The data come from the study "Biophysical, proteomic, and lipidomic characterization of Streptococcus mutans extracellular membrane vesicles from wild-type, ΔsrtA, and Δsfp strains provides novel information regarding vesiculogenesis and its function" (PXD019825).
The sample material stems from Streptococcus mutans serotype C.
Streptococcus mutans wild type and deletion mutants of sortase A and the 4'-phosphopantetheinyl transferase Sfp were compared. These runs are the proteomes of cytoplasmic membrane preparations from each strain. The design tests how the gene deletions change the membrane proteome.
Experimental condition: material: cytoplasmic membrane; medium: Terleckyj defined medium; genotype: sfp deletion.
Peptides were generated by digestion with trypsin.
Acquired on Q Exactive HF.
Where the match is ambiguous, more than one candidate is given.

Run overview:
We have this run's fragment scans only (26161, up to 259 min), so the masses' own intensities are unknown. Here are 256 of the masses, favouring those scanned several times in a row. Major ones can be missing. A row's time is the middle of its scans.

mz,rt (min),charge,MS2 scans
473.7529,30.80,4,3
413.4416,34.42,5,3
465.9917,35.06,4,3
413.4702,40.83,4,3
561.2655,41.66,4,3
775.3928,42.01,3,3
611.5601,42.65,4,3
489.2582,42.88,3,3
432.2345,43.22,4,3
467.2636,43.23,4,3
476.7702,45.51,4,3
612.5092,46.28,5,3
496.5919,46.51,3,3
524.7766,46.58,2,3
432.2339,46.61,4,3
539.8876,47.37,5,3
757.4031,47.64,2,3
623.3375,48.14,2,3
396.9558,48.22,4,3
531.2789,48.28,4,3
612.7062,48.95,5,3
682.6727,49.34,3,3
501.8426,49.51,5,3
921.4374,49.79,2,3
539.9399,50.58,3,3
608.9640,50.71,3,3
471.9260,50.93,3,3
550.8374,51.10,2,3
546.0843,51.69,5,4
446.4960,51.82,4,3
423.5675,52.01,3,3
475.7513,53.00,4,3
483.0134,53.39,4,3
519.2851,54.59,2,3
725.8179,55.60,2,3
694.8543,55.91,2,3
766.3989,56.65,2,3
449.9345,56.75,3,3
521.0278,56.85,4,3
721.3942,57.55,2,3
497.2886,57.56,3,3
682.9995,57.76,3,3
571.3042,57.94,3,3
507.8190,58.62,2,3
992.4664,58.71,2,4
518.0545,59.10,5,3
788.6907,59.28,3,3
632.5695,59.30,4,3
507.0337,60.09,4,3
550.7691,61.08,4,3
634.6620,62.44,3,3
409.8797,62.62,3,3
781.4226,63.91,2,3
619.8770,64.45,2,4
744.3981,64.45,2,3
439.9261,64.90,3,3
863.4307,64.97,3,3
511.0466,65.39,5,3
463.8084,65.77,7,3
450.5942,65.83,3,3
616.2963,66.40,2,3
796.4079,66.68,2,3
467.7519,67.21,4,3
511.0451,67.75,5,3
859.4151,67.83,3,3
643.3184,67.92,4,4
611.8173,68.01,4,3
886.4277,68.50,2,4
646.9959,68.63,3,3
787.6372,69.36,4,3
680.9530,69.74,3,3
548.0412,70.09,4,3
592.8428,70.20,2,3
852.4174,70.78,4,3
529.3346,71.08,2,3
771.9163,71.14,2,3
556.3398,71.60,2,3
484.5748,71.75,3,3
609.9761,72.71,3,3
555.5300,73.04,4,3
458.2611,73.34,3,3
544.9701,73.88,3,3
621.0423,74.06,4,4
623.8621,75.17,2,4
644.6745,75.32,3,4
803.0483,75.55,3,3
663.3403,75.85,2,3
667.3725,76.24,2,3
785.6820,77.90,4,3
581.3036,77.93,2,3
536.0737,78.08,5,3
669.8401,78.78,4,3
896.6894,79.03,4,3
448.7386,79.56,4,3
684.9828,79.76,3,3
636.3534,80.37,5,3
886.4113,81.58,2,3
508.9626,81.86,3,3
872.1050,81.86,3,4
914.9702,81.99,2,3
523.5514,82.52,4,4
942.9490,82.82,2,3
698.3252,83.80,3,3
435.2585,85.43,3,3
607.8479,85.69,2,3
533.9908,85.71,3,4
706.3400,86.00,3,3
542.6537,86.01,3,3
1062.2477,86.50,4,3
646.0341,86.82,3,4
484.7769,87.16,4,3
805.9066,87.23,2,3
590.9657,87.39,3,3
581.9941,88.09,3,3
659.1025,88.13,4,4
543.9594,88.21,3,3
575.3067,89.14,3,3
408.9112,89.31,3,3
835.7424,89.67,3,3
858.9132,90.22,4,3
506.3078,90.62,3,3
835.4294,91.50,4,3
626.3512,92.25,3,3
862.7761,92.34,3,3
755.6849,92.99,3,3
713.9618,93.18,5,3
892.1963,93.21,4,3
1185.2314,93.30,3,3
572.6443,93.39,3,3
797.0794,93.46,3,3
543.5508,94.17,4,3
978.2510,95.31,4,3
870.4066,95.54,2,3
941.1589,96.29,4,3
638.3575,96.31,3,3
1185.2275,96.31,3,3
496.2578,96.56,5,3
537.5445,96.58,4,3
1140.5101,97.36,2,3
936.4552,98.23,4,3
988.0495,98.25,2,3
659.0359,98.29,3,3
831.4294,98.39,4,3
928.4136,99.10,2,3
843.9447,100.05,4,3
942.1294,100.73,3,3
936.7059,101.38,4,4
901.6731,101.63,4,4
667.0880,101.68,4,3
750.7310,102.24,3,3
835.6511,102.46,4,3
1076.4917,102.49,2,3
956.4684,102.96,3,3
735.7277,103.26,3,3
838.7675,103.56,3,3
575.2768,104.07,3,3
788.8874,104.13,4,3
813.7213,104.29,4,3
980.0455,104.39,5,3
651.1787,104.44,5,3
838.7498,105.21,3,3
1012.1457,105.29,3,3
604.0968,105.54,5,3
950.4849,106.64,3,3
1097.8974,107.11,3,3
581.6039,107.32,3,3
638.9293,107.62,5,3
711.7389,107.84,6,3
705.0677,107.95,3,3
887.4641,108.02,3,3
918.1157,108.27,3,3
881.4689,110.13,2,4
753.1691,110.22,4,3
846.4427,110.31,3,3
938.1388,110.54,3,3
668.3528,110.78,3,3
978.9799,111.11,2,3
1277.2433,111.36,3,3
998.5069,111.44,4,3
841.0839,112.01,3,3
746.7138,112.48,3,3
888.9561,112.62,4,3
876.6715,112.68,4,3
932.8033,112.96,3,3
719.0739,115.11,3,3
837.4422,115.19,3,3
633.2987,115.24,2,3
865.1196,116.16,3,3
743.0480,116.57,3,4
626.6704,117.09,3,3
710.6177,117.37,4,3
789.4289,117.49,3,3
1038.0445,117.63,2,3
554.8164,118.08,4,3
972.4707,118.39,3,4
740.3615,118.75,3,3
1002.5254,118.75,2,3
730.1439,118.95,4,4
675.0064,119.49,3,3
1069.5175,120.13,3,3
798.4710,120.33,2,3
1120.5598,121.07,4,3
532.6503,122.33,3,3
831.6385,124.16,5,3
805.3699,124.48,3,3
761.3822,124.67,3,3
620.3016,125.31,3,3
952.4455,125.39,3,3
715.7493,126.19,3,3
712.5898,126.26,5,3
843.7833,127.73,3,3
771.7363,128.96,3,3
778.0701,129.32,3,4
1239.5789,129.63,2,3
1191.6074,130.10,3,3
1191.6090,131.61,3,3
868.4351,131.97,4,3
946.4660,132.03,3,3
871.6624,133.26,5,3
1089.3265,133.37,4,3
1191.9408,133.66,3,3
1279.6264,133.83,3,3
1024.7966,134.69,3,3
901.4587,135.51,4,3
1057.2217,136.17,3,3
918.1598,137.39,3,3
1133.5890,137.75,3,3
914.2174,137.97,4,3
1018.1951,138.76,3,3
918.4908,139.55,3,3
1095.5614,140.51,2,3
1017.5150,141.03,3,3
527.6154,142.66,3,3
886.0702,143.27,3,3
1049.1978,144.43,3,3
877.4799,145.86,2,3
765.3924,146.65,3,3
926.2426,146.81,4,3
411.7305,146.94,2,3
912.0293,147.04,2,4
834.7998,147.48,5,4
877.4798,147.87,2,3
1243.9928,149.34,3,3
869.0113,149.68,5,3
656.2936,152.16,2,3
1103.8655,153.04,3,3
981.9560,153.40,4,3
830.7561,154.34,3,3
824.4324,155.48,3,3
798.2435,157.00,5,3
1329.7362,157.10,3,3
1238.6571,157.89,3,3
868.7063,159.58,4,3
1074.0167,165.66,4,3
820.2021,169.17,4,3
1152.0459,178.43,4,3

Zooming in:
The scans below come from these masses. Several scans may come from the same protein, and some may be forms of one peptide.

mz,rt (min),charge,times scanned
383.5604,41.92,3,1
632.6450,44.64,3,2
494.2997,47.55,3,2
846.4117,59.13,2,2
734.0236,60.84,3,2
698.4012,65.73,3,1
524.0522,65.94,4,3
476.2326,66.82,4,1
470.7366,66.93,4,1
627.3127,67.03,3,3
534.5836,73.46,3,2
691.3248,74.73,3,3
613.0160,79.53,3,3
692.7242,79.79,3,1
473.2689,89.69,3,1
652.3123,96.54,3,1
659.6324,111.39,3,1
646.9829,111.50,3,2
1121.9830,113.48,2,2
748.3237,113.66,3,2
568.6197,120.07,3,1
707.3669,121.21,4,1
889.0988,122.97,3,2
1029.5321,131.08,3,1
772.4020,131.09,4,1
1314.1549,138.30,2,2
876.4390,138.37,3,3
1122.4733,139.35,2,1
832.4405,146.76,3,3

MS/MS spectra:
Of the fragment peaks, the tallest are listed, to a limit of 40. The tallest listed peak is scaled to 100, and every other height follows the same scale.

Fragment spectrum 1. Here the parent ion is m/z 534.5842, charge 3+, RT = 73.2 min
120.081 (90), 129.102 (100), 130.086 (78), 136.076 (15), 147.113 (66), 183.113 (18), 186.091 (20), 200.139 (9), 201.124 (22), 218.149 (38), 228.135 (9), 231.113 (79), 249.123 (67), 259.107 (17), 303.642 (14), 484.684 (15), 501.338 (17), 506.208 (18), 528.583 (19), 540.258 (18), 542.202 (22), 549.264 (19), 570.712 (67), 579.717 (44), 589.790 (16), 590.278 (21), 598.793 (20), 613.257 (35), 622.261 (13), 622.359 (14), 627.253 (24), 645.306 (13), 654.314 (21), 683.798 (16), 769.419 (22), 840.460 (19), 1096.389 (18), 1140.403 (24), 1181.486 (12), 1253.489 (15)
Best match: EFEVTVENDGIIAK plus a calcium ion in place of two protons (+37.947 Da), site not determined
Posterior probability: 40%
Source protein: Pyruvate kinase (pyk, A0AAX1K3G1), if the peptide is right
Peak identities: 129.102: y1-H2O | 120.081: imm(F) | 130.086: y1-NH3 | 249.123: a2 | 147.113: y1 | 218.149: y2 | 1140.403: b10-H2O | 201.124: y2-NH3 | 654.314: y6 | 590.278: y11-NH3²⁺ | 598.793: y11²⁺ | 549.264: y10²⁺ | 528.583: parent-H2O³⁺ | 540.258: y10-H2O²⁺ | 259.107: b2-H2O | 501.338: y5 | 589.790: y11-H2O²⁺ | 1253.489: b11-H2O | 200.139: y2-H2O

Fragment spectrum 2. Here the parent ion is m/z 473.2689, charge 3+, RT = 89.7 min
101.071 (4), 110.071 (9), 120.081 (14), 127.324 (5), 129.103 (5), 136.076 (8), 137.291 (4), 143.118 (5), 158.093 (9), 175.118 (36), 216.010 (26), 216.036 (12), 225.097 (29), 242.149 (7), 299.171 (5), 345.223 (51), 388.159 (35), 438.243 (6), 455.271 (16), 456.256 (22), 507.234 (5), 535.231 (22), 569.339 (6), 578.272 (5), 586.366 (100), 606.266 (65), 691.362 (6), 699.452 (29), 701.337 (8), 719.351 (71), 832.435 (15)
Best match: SHYFALLLQGLR
Posterior probability: 99%
Source protein: PTS mannose/fructose/sorbose transporter subunit IIC (IGS65_009090, A0AAX1K234)
Peak identities: 586.366: y5 | 719.351: b6 | 606.266: b5 | 345.223: y3 | 175.118: y1 | 388.159: b3 | 225.097: b2 | 699.452: y6 | 456.256: y4-NH3 | 535.231: b4 | 455.271: y4-H2O | 832.435: b7 | 120.081: imm(F) | 158.093: y1-NH3 | 110.071: imm(H) | 701.337: b6-H2O | 136.076: imm(Y) | 242.149: int(LQ) | 569.339: y5-NH3 | 299.171: int(LQG) | 578.272: a5 | 507.234: a4 | 101.071: imm(Q)

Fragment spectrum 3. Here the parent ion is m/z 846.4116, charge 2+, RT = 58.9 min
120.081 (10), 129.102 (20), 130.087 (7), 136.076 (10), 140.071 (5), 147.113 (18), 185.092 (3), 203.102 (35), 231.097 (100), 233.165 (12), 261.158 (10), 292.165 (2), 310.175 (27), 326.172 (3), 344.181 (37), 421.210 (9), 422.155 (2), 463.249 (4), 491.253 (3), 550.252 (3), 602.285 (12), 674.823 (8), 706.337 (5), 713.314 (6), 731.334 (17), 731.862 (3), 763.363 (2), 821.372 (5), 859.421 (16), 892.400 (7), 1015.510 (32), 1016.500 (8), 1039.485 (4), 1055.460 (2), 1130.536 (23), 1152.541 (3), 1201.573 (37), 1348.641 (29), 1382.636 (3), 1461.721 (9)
Best match: TELFADGVKEYEYK
Posterior probability: 99%
Source protein: Pyruvate kinase (pyk, A0AAX1K3G1)
Peak identities: 231.097: b2 | 344.181: b3 | 1201.573: y10 | 203.102: a2 | 1015.510: y8 | 1348.641: y11 | 310.175: y2 | 1130.536: y9 | 129.102: y1-H2O | 147.113: y1 | 859.421: y6 | 602.285: y4 | 233.165: int(LF-CO) | 120.081: imm(F) | 261.158: int(LF) | 136.076: imm(Y) | 421.210: y3-H2O | 1461.721: y12 | 674.823: y11²⁺ | 130.087: y1-NH3 | 713.314: y5-H2O | 326.172: b3-H2O | 1382.636: b12 | 491.253: b4 | 550.252: int(KEYE) | 422.155: int(EYE) | 292.165: y2-H2O

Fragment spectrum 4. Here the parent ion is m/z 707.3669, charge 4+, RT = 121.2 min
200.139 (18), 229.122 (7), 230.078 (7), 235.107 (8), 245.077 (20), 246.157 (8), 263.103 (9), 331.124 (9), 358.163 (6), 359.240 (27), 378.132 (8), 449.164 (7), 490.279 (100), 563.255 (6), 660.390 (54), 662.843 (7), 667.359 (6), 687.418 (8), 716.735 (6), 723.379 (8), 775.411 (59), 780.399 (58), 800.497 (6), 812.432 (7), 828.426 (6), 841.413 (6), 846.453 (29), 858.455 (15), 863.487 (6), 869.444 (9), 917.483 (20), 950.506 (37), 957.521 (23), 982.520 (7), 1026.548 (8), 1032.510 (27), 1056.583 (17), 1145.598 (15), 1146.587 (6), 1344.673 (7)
Best match: AKIENQQGIDNIDEIIDAADGIMIAR
Posterior probability: 99%
Source protein: Pyruvate kinase (pyk, A0AAX1K3G1)
Peak identities: 490.279: y4 | 775.411: y7 | 660.390: y6 | 846.453: y8 | 359.240: y3 | 1032.510: y10 | 917.483: y9 | 245.077: int(DE) | 200.139: b2 | 1145.598: y11 | 869.444: b8 | 246.157: y2 | 662.843: b12²⁺ | 812.432: b7 | 982.520: b9 | 230.078: int(DN) | 841.413: b15²⁺ | 828.426: y8-H2O | 358.163: int(IDE)

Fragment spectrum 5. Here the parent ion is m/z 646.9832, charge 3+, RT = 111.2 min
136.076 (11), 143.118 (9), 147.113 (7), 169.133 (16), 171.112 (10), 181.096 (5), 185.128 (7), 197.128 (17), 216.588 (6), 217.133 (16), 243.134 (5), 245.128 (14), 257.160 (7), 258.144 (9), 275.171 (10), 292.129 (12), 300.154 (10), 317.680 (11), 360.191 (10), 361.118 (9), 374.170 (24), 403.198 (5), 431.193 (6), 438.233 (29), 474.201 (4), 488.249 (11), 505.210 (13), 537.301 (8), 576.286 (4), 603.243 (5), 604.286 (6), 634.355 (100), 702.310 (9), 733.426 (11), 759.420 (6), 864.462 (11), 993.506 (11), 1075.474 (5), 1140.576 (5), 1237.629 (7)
Best match: GDMGIEVPFEMVPVYQK
Posterior probability: 99%
Source protein: Pyruvate kinase (pyk, A0AAX1K3G1)
Peak identities: 634.355: y5 | 438.233: y3 | 374.170: int(PFE) | 197.128: int(VP) | 217.133: int(PF-CO) | 169.133: int(VP-CO) | 245.128: int(PF) | 505.210: int(PFEM) | 292.129: int(YQ) | 864.462: y7 | 733.426: y6 | 136.076: imm(Y) | 488.249: y8-H2O²⁺ | 993.506: y8 | 317.680: y5²⁺ | 360.191: int(PVY) | 275.171: y2 | 171.112: int(GI) | 300.154: int(GIE) | 258.144: y2-NH3 | 143.118: int(GI-CO) | 702.310: b7 | 361.118: b4 | 537.301: y4 | 147.113: y1 | 1237.629: y10 | 257.160: y2-H2O | 431.193: int(MGIE) | 603.243: b6 | 243.134: int(IE) | 1075.474: b10 | 1140.576: y9 | 474.201: b5

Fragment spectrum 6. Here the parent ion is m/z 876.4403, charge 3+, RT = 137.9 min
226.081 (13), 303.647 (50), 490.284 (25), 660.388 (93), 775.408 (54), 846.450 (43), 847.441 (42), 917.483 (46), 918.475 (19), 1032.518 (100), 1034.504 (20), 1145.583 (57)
Against scan 4, the neutral mass is about 199.14 Da lighter. Recurring here: scan 4's y4, y6, y7, y8, y9, y10 and y11.
Best match: IENQQGIDNIDEIIDAADGIMIAR
Posterior probability: 90%
Source protein: Pyruvate kinase (pyk, A0AAX1K3G1)
Peak identities: 1032.518: y10 | 660.388: y6 | 1145.583: y11 | 775.408: y7 | 917.483: y9 | 846.450: y8 | 490.284: y4

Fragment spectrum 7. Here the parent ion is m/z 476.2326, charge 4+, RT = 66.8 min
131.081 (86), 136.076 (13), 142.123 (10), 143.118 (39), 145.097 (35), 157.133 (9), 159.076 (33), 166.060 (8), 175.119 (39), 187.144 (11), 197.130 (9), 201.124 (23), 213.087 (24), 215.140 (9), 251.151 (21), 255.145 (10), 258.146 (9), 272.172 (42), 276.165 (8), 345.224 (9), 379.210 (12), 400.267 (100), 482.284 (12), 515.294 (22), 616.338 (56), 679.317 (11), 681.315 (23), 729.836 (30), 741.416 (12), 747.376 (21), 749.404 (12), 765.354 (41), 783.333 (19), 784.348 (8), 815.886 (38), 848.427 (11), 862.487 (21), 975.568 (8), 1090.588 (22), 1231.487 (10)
Best match: SAITATNMLETMTDKPR with a sodium ion in place of a proton (+21.982 Da) (unlocalised)
Posterior probability: 90%
Source protein: Pyruvate kinase (pyk, A0AAX1K3G1)
Peak identities: 400.267: y3 | 131.081: a2 | 616.338: y5 | 272.172: y2 | 765.354: y13²⁺ | 175.119: y1 | 815.886: b15²⁺ | 159.076: b2 | 729.836: y12²⁺ | 515.294: y4 | 747.376: y6 | 187.144: int(IT-CO) | 848.427: y7 | 679.317: y11²⁺ | 255.145: y2-NH3 | 258.146: y4²⁺ | 215.140: int(IT) | 197.130: int(IT-H2O)

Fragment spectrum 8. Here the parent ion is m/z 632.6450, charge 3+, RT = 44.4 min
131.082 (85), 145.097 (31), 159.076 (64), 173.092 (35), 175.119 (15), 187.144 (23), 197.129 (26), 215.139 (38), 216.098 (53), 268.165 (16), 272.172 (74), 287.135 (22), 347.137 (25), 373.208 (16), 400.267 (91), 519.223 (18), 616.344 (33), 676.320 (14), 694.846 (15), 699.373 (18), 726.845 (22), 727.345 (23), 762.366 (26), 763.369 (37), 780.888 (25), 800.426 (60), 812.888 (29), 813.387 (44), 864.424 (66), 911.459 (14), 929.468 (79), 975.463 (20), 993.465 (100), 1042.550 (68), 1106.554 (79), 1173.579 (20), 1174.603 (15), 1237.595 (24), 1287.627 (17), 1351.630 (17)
Against scan 7, this peptide measures about 5.99 Da lighter. The peaks in common include scan 7's b2, y1, y2, y3 and y5. Moved by the same mass, divided by the ion's charge: that scan's b15²⁺ to 812.888, y11²⁺ to 676.320, y12²⁺ to 726.845, y13²⁺ to 762.366.
Best match: SAITATNMLETM(ox)TDKPR
Posterior probability: 99%
Source protein: Pyruvate kinase (pyk, A0AAX1K3G1)
Peak identities: 993.465: y8 | 400.267: y3 | 131.082: a2 | 1106.554: y9 | 929.468: y8-CH4SO | 272.172: y2 | 1042.550: y9-CH4SO | 864.424: y7 | 159.076: b2 | 800.426: y7-CH4SO | 216.098: int(TN) | 813.387: b15²⁺+i | 215.139: int(IT) | 173.092: int(TA) | 616.344: y5 | 145.097: int(TA-CO) | 812.888: b15²⁺ | 197.129: int(IT-H2O) | 762.366: y13²⁺ | 347.137: int(TNM) | 1237.595: y10 | 727.345: y12²⁺+i | 187.144: int(IT-CO) | 726.845: y12²⁺ | 287.135: int(ATN) | 975.463: y8-H2O | 1287.627: y11-CH4SO | 1351.630: y11 | 373.208: b4 | 175.119: y1 | 694.846: y12-CH4SO²⁺ | 676.320: y11²⁺

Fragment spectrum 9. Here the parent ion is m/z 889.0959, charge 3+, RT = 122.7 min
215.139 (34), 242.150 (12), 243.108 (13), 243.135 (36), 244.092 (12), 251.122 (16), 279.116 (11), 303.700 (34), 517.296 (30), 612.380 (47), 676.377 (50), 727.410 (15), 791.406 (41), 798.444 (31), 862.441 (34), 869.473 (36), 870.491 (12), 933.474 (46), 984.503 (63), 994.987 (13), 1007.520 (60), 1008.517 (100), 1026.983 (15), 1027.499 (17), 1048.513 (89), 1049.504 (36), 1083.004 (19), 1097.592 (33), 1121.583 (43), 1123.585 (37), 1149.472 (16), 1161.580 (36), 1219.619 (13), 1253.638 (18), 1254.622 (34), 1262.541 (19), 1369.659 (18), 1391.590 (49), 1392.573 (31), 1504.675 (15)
Best match: IENQQGIDNIDEIIDAADGIM(ox)IAR, carrying a sodium ion in place of a proton (+21.982 Da) at an undetermined site
Posterior probability: 40%
Source protein: Pyruvate kinase (pyk, A0AAX1K3G1), if the peptide is right
Peak identities: 1048.513: y10 | 984.503: y10-CH4SO | 676.377: y6 | 1391.590: b12 | 612.380: y6-CH4SO | 933.474: y9 | 791.406: y7 | 1161.580: y11 | 869.473: y9-CH4SO | 243.135: b2 | 862.441: y8 | 215.139: a2 | 1097.592: y11-CH4SO | 798.444: y8-CH4SO | 1262.541: b11 | 1504.675: b13 | 1026.983: y19²⁺ | 994.987: y19-CH4SO²⁺ | 244.092: int(ADG)

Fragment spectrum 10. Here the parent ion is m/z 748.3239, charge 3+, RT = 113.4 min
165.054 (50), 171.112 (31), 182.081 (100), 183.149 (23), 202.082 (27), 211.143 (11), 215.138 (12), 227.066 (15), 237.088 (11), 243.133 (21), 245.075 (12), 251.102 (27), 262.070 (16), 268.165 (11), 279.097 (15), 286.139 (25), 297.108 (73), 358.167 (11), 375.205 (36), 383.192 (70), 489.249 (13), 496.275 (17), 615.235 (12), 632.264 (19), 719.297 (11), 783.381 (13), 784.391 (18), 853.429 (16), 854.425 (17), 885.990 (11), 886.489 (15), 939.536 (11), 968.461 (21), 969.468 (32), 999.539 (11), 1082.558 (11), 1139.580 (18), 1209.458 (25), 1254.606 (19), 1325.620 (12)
Best match: NSSSGQASSSSNDPIGDILEDY
Posterior probability: 90%
Source protein: PTS mannose/fructose/sorbose transporter subunit IIC (IGS65_009090, A0AAX1K234)
Peak identities: 182.081: y1 | 297.108: y2 | 383.192: int(DPIG) | 202.082: b2 | 286.139: int(IGD) | 1209.458: b13 | 632.264: b7 | 496.275: int(PIGDI) | 279.097: y2-H2O | 615.235: b7-NH3 | 719.297: b8 | 268.165: int(PIG)

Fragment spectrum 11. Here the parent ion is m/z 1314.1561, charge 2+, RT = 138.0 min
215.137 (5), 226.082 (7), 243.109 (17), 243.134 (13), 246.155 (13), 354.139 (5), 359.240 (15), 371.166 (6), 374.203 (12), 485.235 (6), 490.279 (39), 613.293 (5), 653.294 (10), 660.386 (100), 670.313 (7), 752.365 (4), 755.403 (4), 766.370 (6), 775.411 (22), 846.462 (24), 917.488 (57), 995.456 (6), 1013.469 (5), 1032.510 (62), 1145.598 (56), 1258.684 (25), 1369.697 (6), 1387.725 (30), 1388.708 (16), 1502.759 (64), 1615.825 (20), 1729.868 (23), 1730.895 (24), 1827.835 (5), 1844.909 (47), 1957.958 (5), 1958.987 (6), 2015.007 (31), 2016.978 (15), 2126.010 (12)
The same neutral mass as scan 6, at another charge and at about the same time. Shared peaks include that scan's y4, y6, y7, y9, y10 and y11.
Best match: IENQQGIDNIDEIIDAADGIMIAR
Posterior probability: 99%
Source protein: Pyruvate kinase (pyk, A0AAX1K3G1)
Peak identities: 660.386: y6 | 1502.759: y14 | 1032.510: y10 | 917.488: y9 | 1145.598: y11 | 1844.909: y17 | 490.279: y4 | 2015.007: y19 | 1387.725: y13 | 1258.684: y12 | 1729.868: y16 | 775.411: y7 | 1615.825: y15 | 243.109: int(NQ) | 359.240: y3 | 246.155: y2 | 243.134: b2 | 653.294: b6-NH3 | 670.313: b6 | 371.166: int(NQQ) | 766.370: b7-NH3 | 1369.697: y13-H2O | 485.235: b4 | 215.137: a2 | 613.293: b5

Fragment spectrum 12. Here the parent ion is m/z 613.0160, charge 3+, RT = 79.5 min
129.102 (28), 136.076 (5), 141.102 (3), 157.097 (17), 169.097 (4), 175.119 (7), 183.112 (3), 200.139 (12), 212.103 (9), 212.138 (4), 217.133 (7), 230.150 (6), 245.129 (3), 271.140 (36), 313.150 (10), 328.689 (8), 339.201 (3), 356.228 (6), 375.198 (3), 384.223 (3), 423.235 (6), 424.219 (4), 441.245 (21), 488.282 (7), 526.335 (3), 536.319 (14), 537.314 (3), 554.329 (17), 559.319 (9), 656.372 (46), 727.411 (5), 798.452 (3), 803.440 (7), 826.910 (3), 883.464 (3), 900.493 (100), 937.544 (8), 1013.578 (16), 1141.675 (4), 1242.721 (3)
Best match: GVNIPNTKIPFPALAER
Posterior probability: 99%
Source protein: Pyruvate kinase (pyk, A0AAX1K3G1)
Peak identities: 900.493: y8 | 656.372: y6 | 271.140: b3 | 129.102: a2 | 441.245: int(PNTK) | 157.097: b2 | 554.329: int(PNTKI) | 1013.578: y9 | 313.150: int(PNT) | 212.103: int(PN) | 559.319: y5 | 937.544: b9 | 328.689: y6²⁺ | 488.282: y4 | 175.119: y1 | 217.133: int(PF-CO) | 803.440: y7 | 230.150: int(TK) | 356.228: a4 | 727.411: y13²⁺ | 1141.675: y10 | 169.097: int(PA) | 212.138: int(TK-H2O) | 1242.721: y11 | 384.223: b4 | 883.464: y8-NH3 | 245.129: int(PF) | 375.198: y3 | 141.102: int(PA-CO)

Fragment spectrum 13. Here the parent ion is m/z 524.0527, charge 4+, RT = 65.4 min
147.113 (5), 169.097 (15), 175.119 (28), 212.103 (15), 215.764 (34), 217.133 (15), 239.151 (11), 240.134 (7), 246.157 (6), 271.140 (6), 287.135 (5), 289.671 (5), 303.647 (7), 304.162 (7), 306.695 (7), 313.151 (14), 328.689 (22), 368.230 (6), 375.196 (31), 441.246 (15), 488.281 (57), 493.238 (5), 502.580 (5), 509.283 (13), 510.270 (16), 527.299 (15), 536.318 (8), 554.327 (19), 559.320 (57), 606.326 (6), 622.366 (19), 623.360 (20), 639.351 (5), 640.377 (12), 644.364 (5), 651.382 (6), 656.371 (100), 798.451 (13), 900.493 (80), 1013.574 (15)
Relative to scan 12, this peptide measures about 256.16 Da heavier. Recurring here: that scan's y1, y3, y4, y5, y6, y6²⁺, y8 and y9. Moved by the same mass: that scan's b3 to 527.299 (b5 here), b4 to 640.377 (b6 here).
Best match: QKGVNIPNTKIPFPALAER
Posterior probability: 99%
Source protein: Pyruvate kinase (pyk, A0AAX1K3G1)
Peak identities: 656.371: y6 | 900.493: y8 | 488.281: y4 | 559.320: y5 | 375.196: y3 | 175.119: y1 | 328.689: y6²⁺ | 554.327: int(PNTKI) | 622.366: b6-H2O | 510.270: b5-NH3 | 1013.574: y9 | 527.299: b5 | 169.097: int(PA) | 441.246: int(PNTK) | 212.103: int(PN) | 313.151: int(PNT) | 509.283: b5-H2O | 640.377: b6 | 239.151: b2-H2O | 240.134: b2-NH3 | 304.162: y2 | 651.382: int(PNTKIP) | 271.140: int(GVN) | 639.351: y6-NH3 | 287.135: y2-NH3

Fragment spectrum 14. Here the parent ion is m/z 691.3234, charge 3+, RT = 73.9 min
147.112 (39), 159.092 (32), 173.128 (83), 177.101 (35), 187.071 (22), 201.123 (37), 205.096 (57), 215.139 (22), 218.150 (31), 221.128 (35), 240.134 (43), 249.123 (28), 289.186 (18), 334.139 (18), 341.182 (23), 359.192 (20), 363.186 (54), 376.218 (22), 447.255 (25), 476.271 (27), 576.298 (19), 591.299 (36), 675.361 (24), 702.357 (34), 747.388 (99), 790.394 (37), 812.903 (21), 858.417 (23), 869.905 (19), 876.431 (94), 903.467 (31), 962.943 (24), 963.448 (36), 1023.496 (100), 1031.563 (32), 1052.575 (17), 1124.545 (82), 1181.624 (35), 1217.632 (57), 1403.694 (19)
Best match: FGEDGYWGEKLDVEASAAK
Posterior probability: 99%
Source protein: Pyruvate kinase (pyk, A0AAX1K3G1)
Peak identities: 1217.632: y12 | 205.096: b2 | 147.112: y1 | 201.123: y2-NH3 | 790.394: y8 | 963.448: y18²⁺+i | 177.101: a2 | 702.357: y13²⁺ | 159.092: imm(W) | 1031.563: y10 | 218.150: y2 | 903.467: y9 | 447.255: y5 | 675.361: y7 | 962.943: y18²⁺ | 376.218: y4 | 187.071: int(GE) | 359.192: y4-NH3 | 869.905: y16²⁺ | 1403.694: y13 | 576.298: y6 | 289.186: y3 | 334.139: b3

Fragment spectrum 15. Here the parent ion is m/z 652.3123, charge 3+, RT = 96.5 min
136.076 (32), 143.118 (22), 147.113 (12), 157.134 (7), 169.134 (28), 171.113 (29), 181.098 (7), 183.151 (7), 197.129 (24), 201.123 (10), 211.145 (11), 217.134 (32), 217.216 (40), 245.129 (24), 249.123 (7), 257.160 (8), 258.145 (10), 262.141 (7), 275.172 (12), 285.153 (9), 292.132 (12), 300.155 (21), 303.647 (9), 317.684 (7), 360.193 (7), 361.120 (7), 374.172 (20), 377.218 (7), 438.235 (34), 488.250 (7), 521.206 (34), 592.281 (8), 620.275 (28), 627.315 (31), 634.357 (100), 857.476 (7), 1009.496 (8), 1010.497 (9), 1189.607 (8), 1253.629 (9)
Against scan 5, the neutral mass is about 15.99 Da heavier. Recurring here: scan 5's b4, y1, y2, y3, y5 and y5²⁺. Moved by the same mass: scan 5's y8 to 1009.496, y10 to 1253.629.
Best match: GDMGIEVPFEM(ox)VPVYQK
Posterior probability: 90%
Source protein: Pyruvate kinase (pyk, A0AAX1K3G1)
Peak identities: 634.357: y5 | 521.206: int(PFEM(ox)) | 438.235: y3 | 136.076: imm(Y) | 627.315: y10²⁺ | 620.275: int(PFEM(ox)V) | 300.155: int(GIE) | 374.172: int(PFE) | 147.113: y1 | 275.172: y2 | 258.145: y2-NH3 | 1253.629: y10 | 1010.497: y8+i | 1009.496: y8 | 257.160: y2-H2O | 360.193: int(PVY) | 317.684: y5²⁺ | 361.120: b4 | 488.250: int(PVYQ)

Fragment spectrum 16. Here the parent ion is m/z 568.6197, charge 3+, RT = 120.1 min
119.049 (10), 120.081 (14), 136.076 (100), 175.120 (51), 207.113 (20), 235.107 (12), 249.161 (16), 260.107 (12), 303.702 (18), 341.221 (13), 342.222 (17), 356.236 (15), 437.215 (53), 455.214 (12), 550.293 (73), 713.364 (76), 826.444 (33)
Best match: AYMQVGEVLYLFDR
Posterior probability: 90%
Source protein: dUTP diphosphatase (dutA, Q93D84)
Peak identities: 136.076: imm(Y) | 713.364: y5 | 550.293: y4 | 437.215: y3 | 175.120: y1 | 826.444: y6 | 207.113: a2 | 120.081: imm(F) | 235.107: b2 | 260.107: int(MQ)

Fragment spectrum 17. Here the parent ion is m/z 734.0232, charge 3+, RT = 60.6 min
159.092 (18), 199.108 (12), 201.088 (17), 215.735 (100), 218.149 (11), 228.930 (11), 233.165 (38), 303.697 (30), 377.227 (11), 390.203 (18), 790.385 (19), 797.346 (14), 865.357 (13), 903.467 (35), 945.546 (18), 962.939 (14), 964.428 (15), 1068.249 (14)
Compared with scan 14, the neutral mass is about 128.10 Da heavier. Recurring here: that scan's y2, y8, y9 and y18²⁺.
Best match: KFGEDGYWGEKLDVEASAAK
Posterior probability: 90%
Source protein: Pyruvate kinase (pyk, A0AAX1K3G1)
Peak identities: 903.467: y9 | 790.385: y8 | 159.092: imm(W) | 962.939: y18²⁺ | 797.346: b7 | 218.149: y2

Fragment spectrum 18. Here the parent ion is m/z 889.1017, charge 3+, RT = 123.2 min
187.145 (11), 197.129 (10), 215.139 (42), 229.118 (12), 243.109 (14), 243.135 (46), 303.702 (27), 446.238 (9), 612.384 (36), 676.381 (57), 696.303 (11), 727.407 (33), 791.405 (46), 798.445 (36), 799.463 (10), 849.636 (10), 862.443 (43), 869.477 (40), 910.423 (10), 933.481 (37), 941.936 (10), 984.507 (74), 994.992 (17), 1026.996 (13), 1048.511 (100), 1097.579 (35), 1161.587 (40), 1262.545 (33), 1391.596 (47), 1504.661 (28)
Best match: IENQQGIDNIDEIIDAADGIM(ox)IAR with a sodium ion in place of a proton (+21.982 Da) (unlocalised)
Posterior probability: 40%
Source protein: Pyruvate kinase (pyk, A0AAX1K3G1), if the peptide is right
Peak identities: 1048.511: y10 | 984.507: y10-CH4SO | 676.381: y6 | 1391.596: b12 | 791.405: y7 | 243.135: b2 | 862.443: y8 | 215.139: a2 | 869.477: y9-CH4SO | 1161.587: y11 | 933.481: y9 | 798.445: y8-CH4SO | 612.384: y6-CH4SO | 1262.545: b11 | 727.407: y7-CH4SO | 1504.661: b13 | 994.992: y19-CH4SO²⁺ | 243.109: int(NQ) | 1026.996: y19²⁺ | 229.118: int(ID) | 941.936: y17²⁺

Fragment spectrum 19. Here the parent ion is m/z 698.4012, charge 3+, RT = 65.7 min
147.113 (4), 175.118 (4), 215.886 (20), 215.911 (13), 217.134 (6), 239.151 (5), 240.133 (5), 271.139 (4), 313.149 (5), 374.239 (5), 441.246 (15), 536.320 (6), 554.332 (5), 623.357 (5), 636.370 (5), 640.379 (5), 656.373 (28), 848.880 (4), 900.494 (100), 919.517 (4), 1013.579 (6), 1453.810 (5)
The same neutral mass as scan 13, in a different charge state and at about the same time. Recurring here: scan 13's b6, y1, y6, y8 and y9.
Best match: QKGVNIPNTKIPFPALAER
Posterior probability: 90%
Source protein: Pyruvate kinase (pyk, A0AAX1K3G1)
Peak identities: 900.494: y8 | 656.373: y6 | 441.246: int(PNTK) | 1013.579: y9 | 313.149: int(PNT) | 554.332: int(PNTKI) | 623.357: b6-NH3 | 1453.810: y13 | 239.151: b2-H2O | 240.133: b2-NH3 | 640.379: b6 | 175.118: y1 | 271.139: int(GVN)

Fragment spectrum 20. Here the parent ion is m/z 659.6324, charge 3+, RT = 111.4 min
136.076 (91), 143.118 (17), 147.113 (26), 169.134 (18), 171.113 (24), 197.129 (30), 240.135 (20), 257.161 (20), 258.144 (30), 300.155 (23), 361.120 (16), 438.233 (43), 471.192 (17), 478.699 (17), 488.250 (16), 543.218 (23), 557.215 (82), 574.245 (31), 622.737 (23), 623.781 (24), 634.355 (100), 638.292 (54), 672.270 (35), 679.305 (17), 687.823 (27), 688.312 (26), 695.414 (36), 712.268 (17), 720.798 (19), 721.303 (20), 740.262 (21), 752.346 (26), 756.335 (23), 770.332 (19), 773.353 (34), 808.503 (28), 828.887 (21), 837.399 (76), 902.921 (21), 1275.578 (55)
Best match: none found

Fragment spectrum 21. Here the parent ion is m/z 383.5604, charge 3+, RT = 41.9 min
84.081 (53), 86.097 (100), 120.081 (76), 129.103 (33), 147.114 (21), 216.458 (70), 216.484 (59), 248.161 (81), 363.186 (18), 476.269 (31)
Best match: QKVGFLLDTK
Posterior probability: 90%
Source protein: Pyruvate kinase (pyk, A0AAX1K3G1)
Peak identities: 86.097: imm(L/I) | 248.161: y2 | 120.081: b2-H2O²⁺ | 84.081: imm(K-NH3) | 129.103: y1-H2O | 476.269: y4 | 147.114: y1 | 363.186: y3

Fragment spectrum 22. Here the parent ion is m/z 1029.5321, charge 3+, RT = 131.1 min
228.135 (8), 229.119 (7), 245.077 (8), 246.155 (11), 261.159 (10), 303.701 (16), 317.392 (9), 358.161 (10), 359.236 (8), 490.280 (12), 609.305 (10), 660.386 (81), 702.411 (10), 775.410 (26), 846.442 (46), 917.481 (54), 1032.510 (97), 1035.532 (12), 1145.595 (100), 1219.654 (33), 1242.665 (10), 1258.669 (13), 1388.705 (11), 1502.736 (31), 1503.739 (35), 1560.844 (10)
Against scan 4, the neutral mass is about 260.14 Da heavier. Recurring here: that scan's y3, y4, y6, y7, y8, y9, y10 and y11. Moved by the same mass: scan 4's b9 to 1242.665 (b11 here).
Best match: LFAKIENQQGIDNIDEIIDAADGIMIAR
Posterior probability: 99%
Source protein: Pyruvate kinase (pyk, A0AAX1K3G1)
Peak identities: 1145.595: y11 | 1032.510: y10 | 660.386: y6 | 917.481: y9 | 846.442: y8 | 1503.739: y14+i | 1502.736: y14 | 775.410: y7 | 1258.669: y12 | 490.280: y4 | 246.155: y2 | 1242.665: b11 | 702.411: b6 | 261.159: b2 | 358.161: int(IDE) | 359.236: y3 | 245.077: int(DE) | 228.135: int(NI)

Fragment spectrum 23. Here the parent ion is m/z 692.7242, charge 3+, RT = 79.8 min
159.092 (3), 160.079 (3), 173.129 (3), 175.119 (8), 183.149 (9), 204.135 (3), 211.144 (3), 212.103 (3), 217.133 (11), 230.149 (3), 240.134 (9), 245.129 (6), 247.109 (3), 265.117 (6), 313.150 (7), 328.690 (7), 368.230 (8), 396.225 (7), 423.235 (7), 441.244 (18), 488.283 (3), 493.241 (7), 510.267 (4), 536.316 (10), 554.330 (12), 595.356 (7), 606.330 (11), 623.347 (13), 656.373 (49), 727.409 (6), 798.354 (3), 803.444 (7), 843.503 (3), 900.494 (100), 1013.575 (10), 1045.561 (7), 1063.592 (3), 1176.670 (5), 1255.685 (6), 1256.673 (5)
Compared with scan 13, this peptide measures about 17.03 Da lighter. Shared peaks include scan 13's y1, y4, y6, y6²⁺, y8 and y9. Shifted by that mass: that scan's b5 to 510.267, b6 to 623.347.
Best match: (pyro)-QKGVNIPNTKIPFPALAER
Posterior probability: 99%
Source protein: Pyruvate kinase (pyk, A0AAX1K3G1)
Peak identities: 900.494: y8 | 656.373: y6 | 441.244: int(PNTK) | 623.347: b6 | 554.330: int(PNTKI) | 606.330: b6-NH3 | 217.133: int(PF-CO) | 1013.575: y9 | 240.134: b2 | 183.149: int(IP-CO) | 175.119: y1 | 368.230: a4 | 803.444: y7 | 313.150: int(PNT) | 493.241: b5-NH3 | 595.356: a6 | 328.690: y6²⁺ | 396.225: b4 | 245.129: int(PF) | 727.409: y13²⁺ | 1176.670: b11 | 510.267: b5 | 211.144: int(IP) | 212.103: int(PN) | 230.149: int(TK) | 488.283: y4 | 1063.592: b10

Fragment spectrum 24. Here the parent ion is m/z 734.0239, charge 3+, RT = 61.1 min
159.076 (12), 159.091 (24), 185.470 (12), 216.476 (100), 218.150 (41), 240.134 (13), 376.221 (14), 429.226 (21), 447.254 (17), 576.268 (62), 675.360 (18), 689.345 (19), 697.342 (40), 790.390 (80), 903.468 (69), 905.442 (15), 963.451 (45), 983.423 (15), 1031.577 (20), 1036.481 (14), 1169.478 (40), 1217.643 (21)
Same precursor as scan 17. Shared peaks include scan 17's y2, y8 and y9.
Best match: KFGEDGYWGEKLDVEASAAK
Posterior probability: 90%
Source protein: Pyruvate kinase (pyk, A0AAX1K3G1)
Peak identities: 790.390: y8 | 903.468: y9 | 218.150: y2 | 1169.478: b10 | 159.091: imm(W) | 1217.643: y12 | 1031.577: y10 | 675.360: y7 | 447.254: y5 | 983.423: b8 | 1036.481: y19²⁺ | 376.221: y4 | 159.076: int(AS)

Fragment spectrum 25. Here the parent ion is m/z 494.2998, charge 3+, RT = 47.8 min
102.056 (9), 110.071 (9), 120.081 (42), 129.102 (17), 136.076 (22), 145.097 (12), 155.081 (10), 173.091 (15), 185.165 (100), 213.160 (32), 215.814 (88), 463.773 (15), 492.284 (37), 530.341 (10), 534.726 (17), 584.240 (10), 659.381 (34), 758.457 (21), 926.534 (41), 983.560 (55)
Best match: IVATLGPAVEIRGGK
Posterior probability: 90%
Source protein: Pyruvate kinase (pyk, A0AAX1K3G1)
Peak identities: 185.165: a2 | 983.560: y10 | 926.534: y9 | 492.284: y10²⁺ | 659.381: y6 | 213.160: b2 | 758.457: y7 | 129.102: y1-H2O | 173.091: int(AT) | 463.773: y9²⁺ | 145.097: int(AT-CO) | 155.081: int(GP) | 530.341: y5 | 102.056: imm(E)

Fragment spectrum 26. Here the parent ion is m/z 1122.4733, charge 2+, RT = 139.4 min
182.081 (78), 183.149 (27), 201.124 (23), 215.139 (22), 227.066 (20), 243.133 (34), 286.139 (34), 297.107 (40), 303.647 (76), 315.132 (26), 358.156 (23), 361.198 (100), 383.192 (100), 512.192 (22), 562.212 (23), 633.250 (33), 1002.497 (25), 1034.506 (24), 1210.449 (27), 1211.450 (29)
Best match: N(deam)SSSGQASSSSNDPIGDILEDY
Posterior probability: 40%
Also possible: NSSSGQ(deam)ASSSSNDPIGDILEDY 15%
Source protein: PTS mannose/fructose/sorbose transporter subunit IIC (IGS65_009090, A0AAX1K234), if the peptide is right
Peak identities (first sequence): 383.192: int(DPIG) | 182.081: y1 | 297.107: y2 | 286.139: int(IGD) | 633.250: b7 | 1211.450: b13+i | 1210.449: b13 | 1034.506: y9 | 562.212: b6

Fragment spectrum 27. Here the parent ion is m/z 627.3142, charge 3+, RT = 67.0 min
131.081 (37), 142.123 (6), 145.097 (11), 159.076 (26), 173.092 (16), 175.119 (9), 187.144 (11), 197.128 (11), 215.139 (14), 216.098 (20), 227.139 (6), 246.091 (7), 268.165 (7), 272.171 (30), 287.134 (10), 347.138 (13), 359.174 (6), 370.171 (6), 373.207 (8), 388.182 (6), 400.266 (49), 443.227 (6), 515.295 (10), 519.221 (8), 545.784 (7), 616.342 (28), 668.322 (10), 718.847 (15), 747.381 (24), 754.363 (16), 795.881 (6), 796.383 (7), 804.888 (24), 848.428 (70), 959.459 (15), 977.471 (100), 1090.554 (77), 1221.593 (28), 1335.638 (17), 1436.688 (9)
Compared with scan 8, this peptide measures about 15.99 Da lighter. Recurring here: scan 8's b2, b4, y1, y2, y3 and y5. Moved by the same mass, divided by the ion's charge: that scan's b15²⁺ to 804.888, y7 to 848.428, y8 to 977.471, y9 to 1090.554, y10 to 1221.593.
Best match: SAITATNMLETMTDKPR
Posterior probability: 99%
Source protein: Pyruvate kinase (pyk, A0AAX1K3G1)
Peak identities: 977.471: y8 | 1090.554: y9 | 848.428: y7 | 400.266: y3 | 131.081: a2 | 272.171: y2 | 1221.593: y10 | 616.342: y5 | 159.076: b2 | 747.381: y6 | 804.888: b15²⁺ | 216.098: int(TN) | 1335.638: y11 | 754.363: y13²⁺ | 173.092: int(TA) | 959.459: y8-H2O | 718.847: y12²⁺ | 215.139: int(IT) | 347.138: int(TNM) | 145.097: int(TA-CO) | 187.144: int(IT-CO) | 197.128: int(IT-H2O) | 287.134: int(ATN) | 668.322: y11²⁺ | 515.295: y4 | 1436.688: y12 | 175.119: y1 | 373.207: b4 | 796.383: b15-H2O²⁺+i | 246.091: int(NM) | 545.784: y9²⁺ | 795.881: b15-H2O²⁺ | 359.174: int(NML) | 388.182: int(TATN)

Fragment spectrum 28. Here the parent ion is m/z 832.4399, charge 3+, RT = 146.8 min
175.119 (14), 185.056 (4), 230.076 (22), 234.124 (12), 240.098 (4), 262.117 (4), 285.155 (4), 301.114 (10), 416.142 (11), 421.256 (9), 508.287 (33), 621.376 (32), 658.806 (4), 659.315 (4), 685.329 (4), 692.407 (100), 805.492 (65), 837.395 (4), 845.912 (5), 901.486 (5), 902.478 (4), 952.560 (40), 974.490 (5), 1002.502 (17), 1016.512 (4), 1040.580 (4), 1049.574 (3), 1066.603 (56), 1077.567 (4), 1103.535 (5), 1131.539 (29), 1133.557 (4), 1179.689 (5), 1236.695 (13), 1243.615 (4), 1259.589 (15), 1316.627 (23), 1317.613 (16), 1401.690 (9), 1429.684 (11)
Best match: DNADIRFGLEQGLNFIAISFVR
Posterior probability: 99%
Source protein: Pyruvate kinase (pyk, A0AAX1K3G1)
Peak identities: 692.407: y6 | 805.492: y7 | 1066.603: y9 | 952.560: y8 | 508.287: y4 | 621.376: y5 | 1131.539: b10 | 1316.627: b12 | 230.076: b2 | 1002.502: b9 | 1259.589: b11 | 175.119: y1 | 1236.695: y11 | 234.124: int(NF-CO) | 416.142: b4 | 301.114: b3 | 421.256: y3 | 845.912: b15²⁺ | 1179.689: y10 | 262.117: int(NF) | 837.395: b15-NH3²⁺ | 1040.580: y18²⁺ | 285.155: int(GLN) | 685.329: b6 | 658.806: b12²⁺ | 1049.574: y9-NH3

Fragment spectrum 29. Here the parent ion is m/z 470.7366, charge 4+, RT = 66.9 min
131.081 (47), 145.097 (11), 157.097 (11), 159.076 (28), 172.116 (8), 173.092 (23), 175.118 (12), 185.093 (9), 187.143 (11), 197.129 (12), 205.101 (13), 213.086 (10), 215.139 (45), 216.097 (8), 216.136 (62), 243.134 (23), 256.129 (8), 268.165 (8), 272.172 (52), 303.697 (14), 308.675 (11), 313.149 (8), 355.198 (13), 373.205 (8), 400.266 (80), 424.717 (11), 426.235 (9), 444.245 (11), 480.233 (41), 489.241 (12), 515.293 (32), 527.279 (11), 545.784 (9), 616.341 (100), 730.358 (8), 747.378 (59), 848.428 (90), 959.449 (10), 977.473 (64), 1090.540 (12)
Same neutral mass as scan 27, at another charge and at about the same time. Shared peaks include scan 27's y2, y3, y4, y5, y6, y7, y8 and y9²⁺.
Best match: SAITATNMLETMTDKPR
Posterior probability: 99%
Source protein: Pyruvate kinase (pyk, A0AAX1K3G1)
Peak identities: 616.341: y5 | 848.428: y7 | 400.266: y3 | 977.473: y8 | 747.378: y6 | 272.172: y2 | 131.081: a2 | 215.139: int(IT) | 480.233: y8-H2O²⁺ | 515.293: y4 | 159.076: b2 | 243.134: int(LE) | 173.092: int(TA) | 355.198: b4-H2O | 489.241: y8²⁺ | 175.118: y1 | 197.129: int(IT-H2O) | 424.717: y7²⁺ | 527.279: b6-H2O | 444.245: b5 | 187.143: int(IT-CO) | 145.097: int(TA-CO) | 308.675: y5²⁺ | 959.449: y8-H2O | 545.784: y9²⁺ | 426.235: b5-H2O | 216.097: int(TN) | 373.205: b4 | 730.358: y6-NH3

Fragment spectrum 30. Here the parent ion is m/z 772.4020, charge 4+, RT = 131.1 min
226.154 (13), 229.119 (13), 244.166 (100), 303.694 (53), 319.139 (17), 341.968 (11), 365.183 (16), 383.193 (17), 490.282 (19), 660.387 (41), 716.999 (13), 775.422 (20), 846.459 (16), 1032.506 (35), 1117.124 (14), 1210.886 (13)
Same neutral mass as scan 22, in a different charge state and at about the same time. The peaks in common include that scan's y4, y6, y7, y8 and y10.
Best match: LFAKIENQQGIDNIDEIIDAADGIMIAR
Posterior probability: 60%
Source protein: Pyruvate kinase (pyk, A0AAX1K3G1), if the peptide is right
Peak identities: 660.387: y6 | 1032.506: y10 | 775.422: y7 | 490.282: y4 | 846.459: y8

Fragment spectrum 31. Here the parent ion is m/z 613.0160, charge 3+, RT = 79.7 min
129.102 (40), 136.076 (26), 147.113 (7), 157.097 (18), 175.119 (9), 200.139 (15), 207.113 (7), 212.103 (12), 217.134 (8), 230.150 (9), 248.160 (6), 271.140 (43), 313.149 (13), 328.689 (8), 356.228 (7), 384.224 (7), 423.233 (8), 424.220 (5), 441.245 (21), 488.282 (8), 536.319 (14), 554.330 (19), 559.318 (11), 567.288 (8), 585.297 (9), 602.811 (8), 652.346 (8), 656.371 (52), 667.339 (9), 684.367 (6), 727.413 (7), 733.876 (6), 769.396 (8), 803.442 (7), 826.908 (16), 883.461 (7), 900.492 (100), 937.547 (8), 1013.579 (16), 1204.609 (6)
The same precursor as scan 12 and at about the same time. The peaks in common include that scan's y4, y5, y6, y6²⁺, y7, y8, y9 and y13²⁺.
Best match: GVNIPNTKIPFPALAER
Posterior probability: 99%
Source protein: Pyruvate kinase (pyk, A0AAX1K3G1)
Peak identities: 900.492: y8 | 656.371: y6 | 271.140: b3 | 129.102: a2 | 441.245: int(PNTK) | 554.330: int(PNTKI) | 157.097: b2 | 1013.579: y9 | 313.149: int(PNT) | 212.103: int(PN) | 559.318: y5 | 230.150: int(TK) | 175.119: y1 | 937.547: b9 | 488.282: y4 | 328.689: y6²⁺ | 356.228: a4 | 803.442: y7 | 883.461: y8-NH3 | 384.224: b4 | 727.413: y13²⁺

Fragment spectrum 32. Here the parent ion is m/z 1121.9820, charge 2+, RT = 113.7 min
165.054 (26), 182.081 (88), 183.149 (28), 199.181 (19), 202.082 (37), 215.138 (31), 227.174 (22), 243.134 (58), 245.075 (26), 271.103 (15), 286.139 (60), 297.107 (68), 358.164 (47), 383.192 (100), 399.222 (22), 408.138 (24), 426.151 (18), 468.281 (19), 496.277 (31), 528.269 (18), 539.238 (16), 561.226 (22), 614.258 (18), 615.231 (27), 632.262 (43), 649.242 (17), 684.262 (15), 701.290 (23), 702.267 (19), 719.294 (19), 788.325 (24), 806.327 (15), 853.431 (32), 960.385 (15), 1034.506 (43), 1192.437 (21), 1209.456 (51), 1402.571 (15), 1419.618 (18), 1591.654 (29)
The same neutral mass as scan 10, at another charge and at about the same time. Recurring here: scan 10's b2, b7, b8, b13, y1 and y2.
Best match: NSSSGQASSSSNDPIGDILEDY
Posterior probability: 99%
Source protein: PTS mannose/fructose/sorbose transporter subunit IIC (IGS65_009090, A0AAX1K234)
Peak identities: 383.192: int(DPIG) | 182.081: y1 | 297.107: y2 | 286.139: int(IGD) | 243.134: int(LE) | 1209.456: b13 | 358.164: int(LED) | 1034.506: y9 | 632.262: b7 | 202.082: b2 | 496.277: int(PIGDI) | 215.138: int(LE-CO) | 1591.654: b17 | 615.231: b7-NH3 | 245.075: int(ED) | 788.325: b9-H2O | 408.138: y3-H2O | 701.290: b8-H2O | 561.226: b6 | 399.222: int(IGDI) | 227.174: int(IL) | 1192.437: b13-NH3 | 719.294: b8 | 702.267: b8-NH3 | 199.181: int(IL-CO) | 1419.618: b15 | 614.258: b7-H2O | 426.151: y3 | 539.238: y4 | 1402.571: b15-NH3 | 271.103: b3-H2O | 806.327: b9

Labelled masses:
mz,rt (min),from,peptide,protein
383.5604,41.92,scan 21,QKVGFLLDTK,pyk
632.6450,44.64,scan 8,SAITATNMLETM(ox)TDKPR,pyk
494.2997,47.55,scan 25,IVATLGPAVEIRGGK,pyk
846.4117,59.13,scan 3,TELFADGVKEYEYK,pyk
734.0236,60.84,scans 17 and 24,KFGEDGYWGEKLDVEASAAK,pyk
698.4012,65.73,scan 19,QKGVNIPNTKIPFPALAER,pyk
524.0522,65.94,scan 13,QKGVNIPNTKIPFPALAER,pyk
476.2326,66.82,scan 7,SAITATNMLETMTDKPR with a sodium ion in place of a proton (+21.982 Da) (unlocalised),pyk
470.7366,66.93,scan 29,SAITATNMLETMTDKPR,pyk
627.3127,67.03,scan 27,SAITATNMLETMTDKPR,pyk
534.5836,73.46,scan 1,"EFEVTVENDGIIAK plus a calcium ion in place of two protons (+37.947 Da), site not determined (only a guess)","pyk, if the peptide is right"
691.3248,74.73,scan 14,FGEDGYWGEKLDVEASAAK,pyk
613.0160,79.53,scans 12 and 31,GVNIPNTKIPFPALAER,pyk
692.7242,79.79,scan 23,(pyro)-QKGVNIPNTKIPFPALAER,pyk
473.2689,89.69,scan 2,SHYFALLLQGLR,PTS mannose/fructose/sorbose transporter subunit IIC (A0AAX1K234)
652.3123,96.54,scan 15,GDMGIEVPFEM(ox)VPVYQK,pyk
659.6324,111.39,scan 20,no label,-
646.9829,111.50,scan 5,GDMGIEVPFEMVPVYQK,pyk
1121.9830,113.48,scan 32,NSSSGQASSSSNDPIGDILEDY,PTS mannose/fructose/sorbose transporter subunit IIC (A0AAX1K234)
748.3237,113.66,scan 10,NSSSGQASSSSNDPIGDILEDY,PTS mannose/fructose/sorbose transporter subunit IIC (A0AAX1K234)
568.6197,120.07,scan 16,AYMQVGEVLYLFDR,dutA
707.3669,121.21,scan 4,AKIENQQGIDNIDEIIDAADGIMIAR,pyk
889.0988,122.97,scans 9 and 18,"IENQQGIDNIDEIIDAADGIM(ox)IAR plus a sodium ion in place of a proton (+21.982 Da), site not determined (only a guess)","pyk, if the peptide is right"
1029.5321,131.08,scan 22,LFAKIENQQGIDNIDEIIDAADGIMIAR,pyk
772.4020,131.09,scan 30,LFAKIENQQGIDNIDEIIDAADGIMIAR (uncertain),"pyk, if the peptide is right"
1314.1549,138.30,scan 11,IENQQGIDNIDEIIDAADGIMIAR,pyk
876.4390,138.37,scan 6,IENQQGIDNIDEIIDAADGIMIAR,pyk
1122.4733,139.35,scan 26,N(deam)SSSGQASSSSNDPIGDILEDY (only a guess),"PTS mannose/fructose/sorbose transporter subunit IIC (A0AAX1K234), if the peptide is right"
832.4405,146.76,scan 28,DNADIRFGLEQGLNFIAISFVR,pyk

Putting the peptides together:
- Scans 2, 10 and 32: 2 peptides of PTS mannose/fructose/sorbose transporter subunit IIC (IGS65_009090, A0AAX1K234). These scans cover residues 141-152 and 251-272 of its 272 residues. Scan 26 may belong here too.
- Scans 3, 4, 5, 6, 7, 8, 11, 12, 13, 14, 15, 17, 19, 21, 22, 23, 24, 25, 27, 28, 29 and 31: 13 peptides of Pyruvate kinase (pyk, A0AAX1K3G1). These scans cover residues 7-41, 81-90, 96-109, 183-223, 245-289 and 301-317 of its 500 residues. Scans 1, 9, 18 and 30 may belong here too.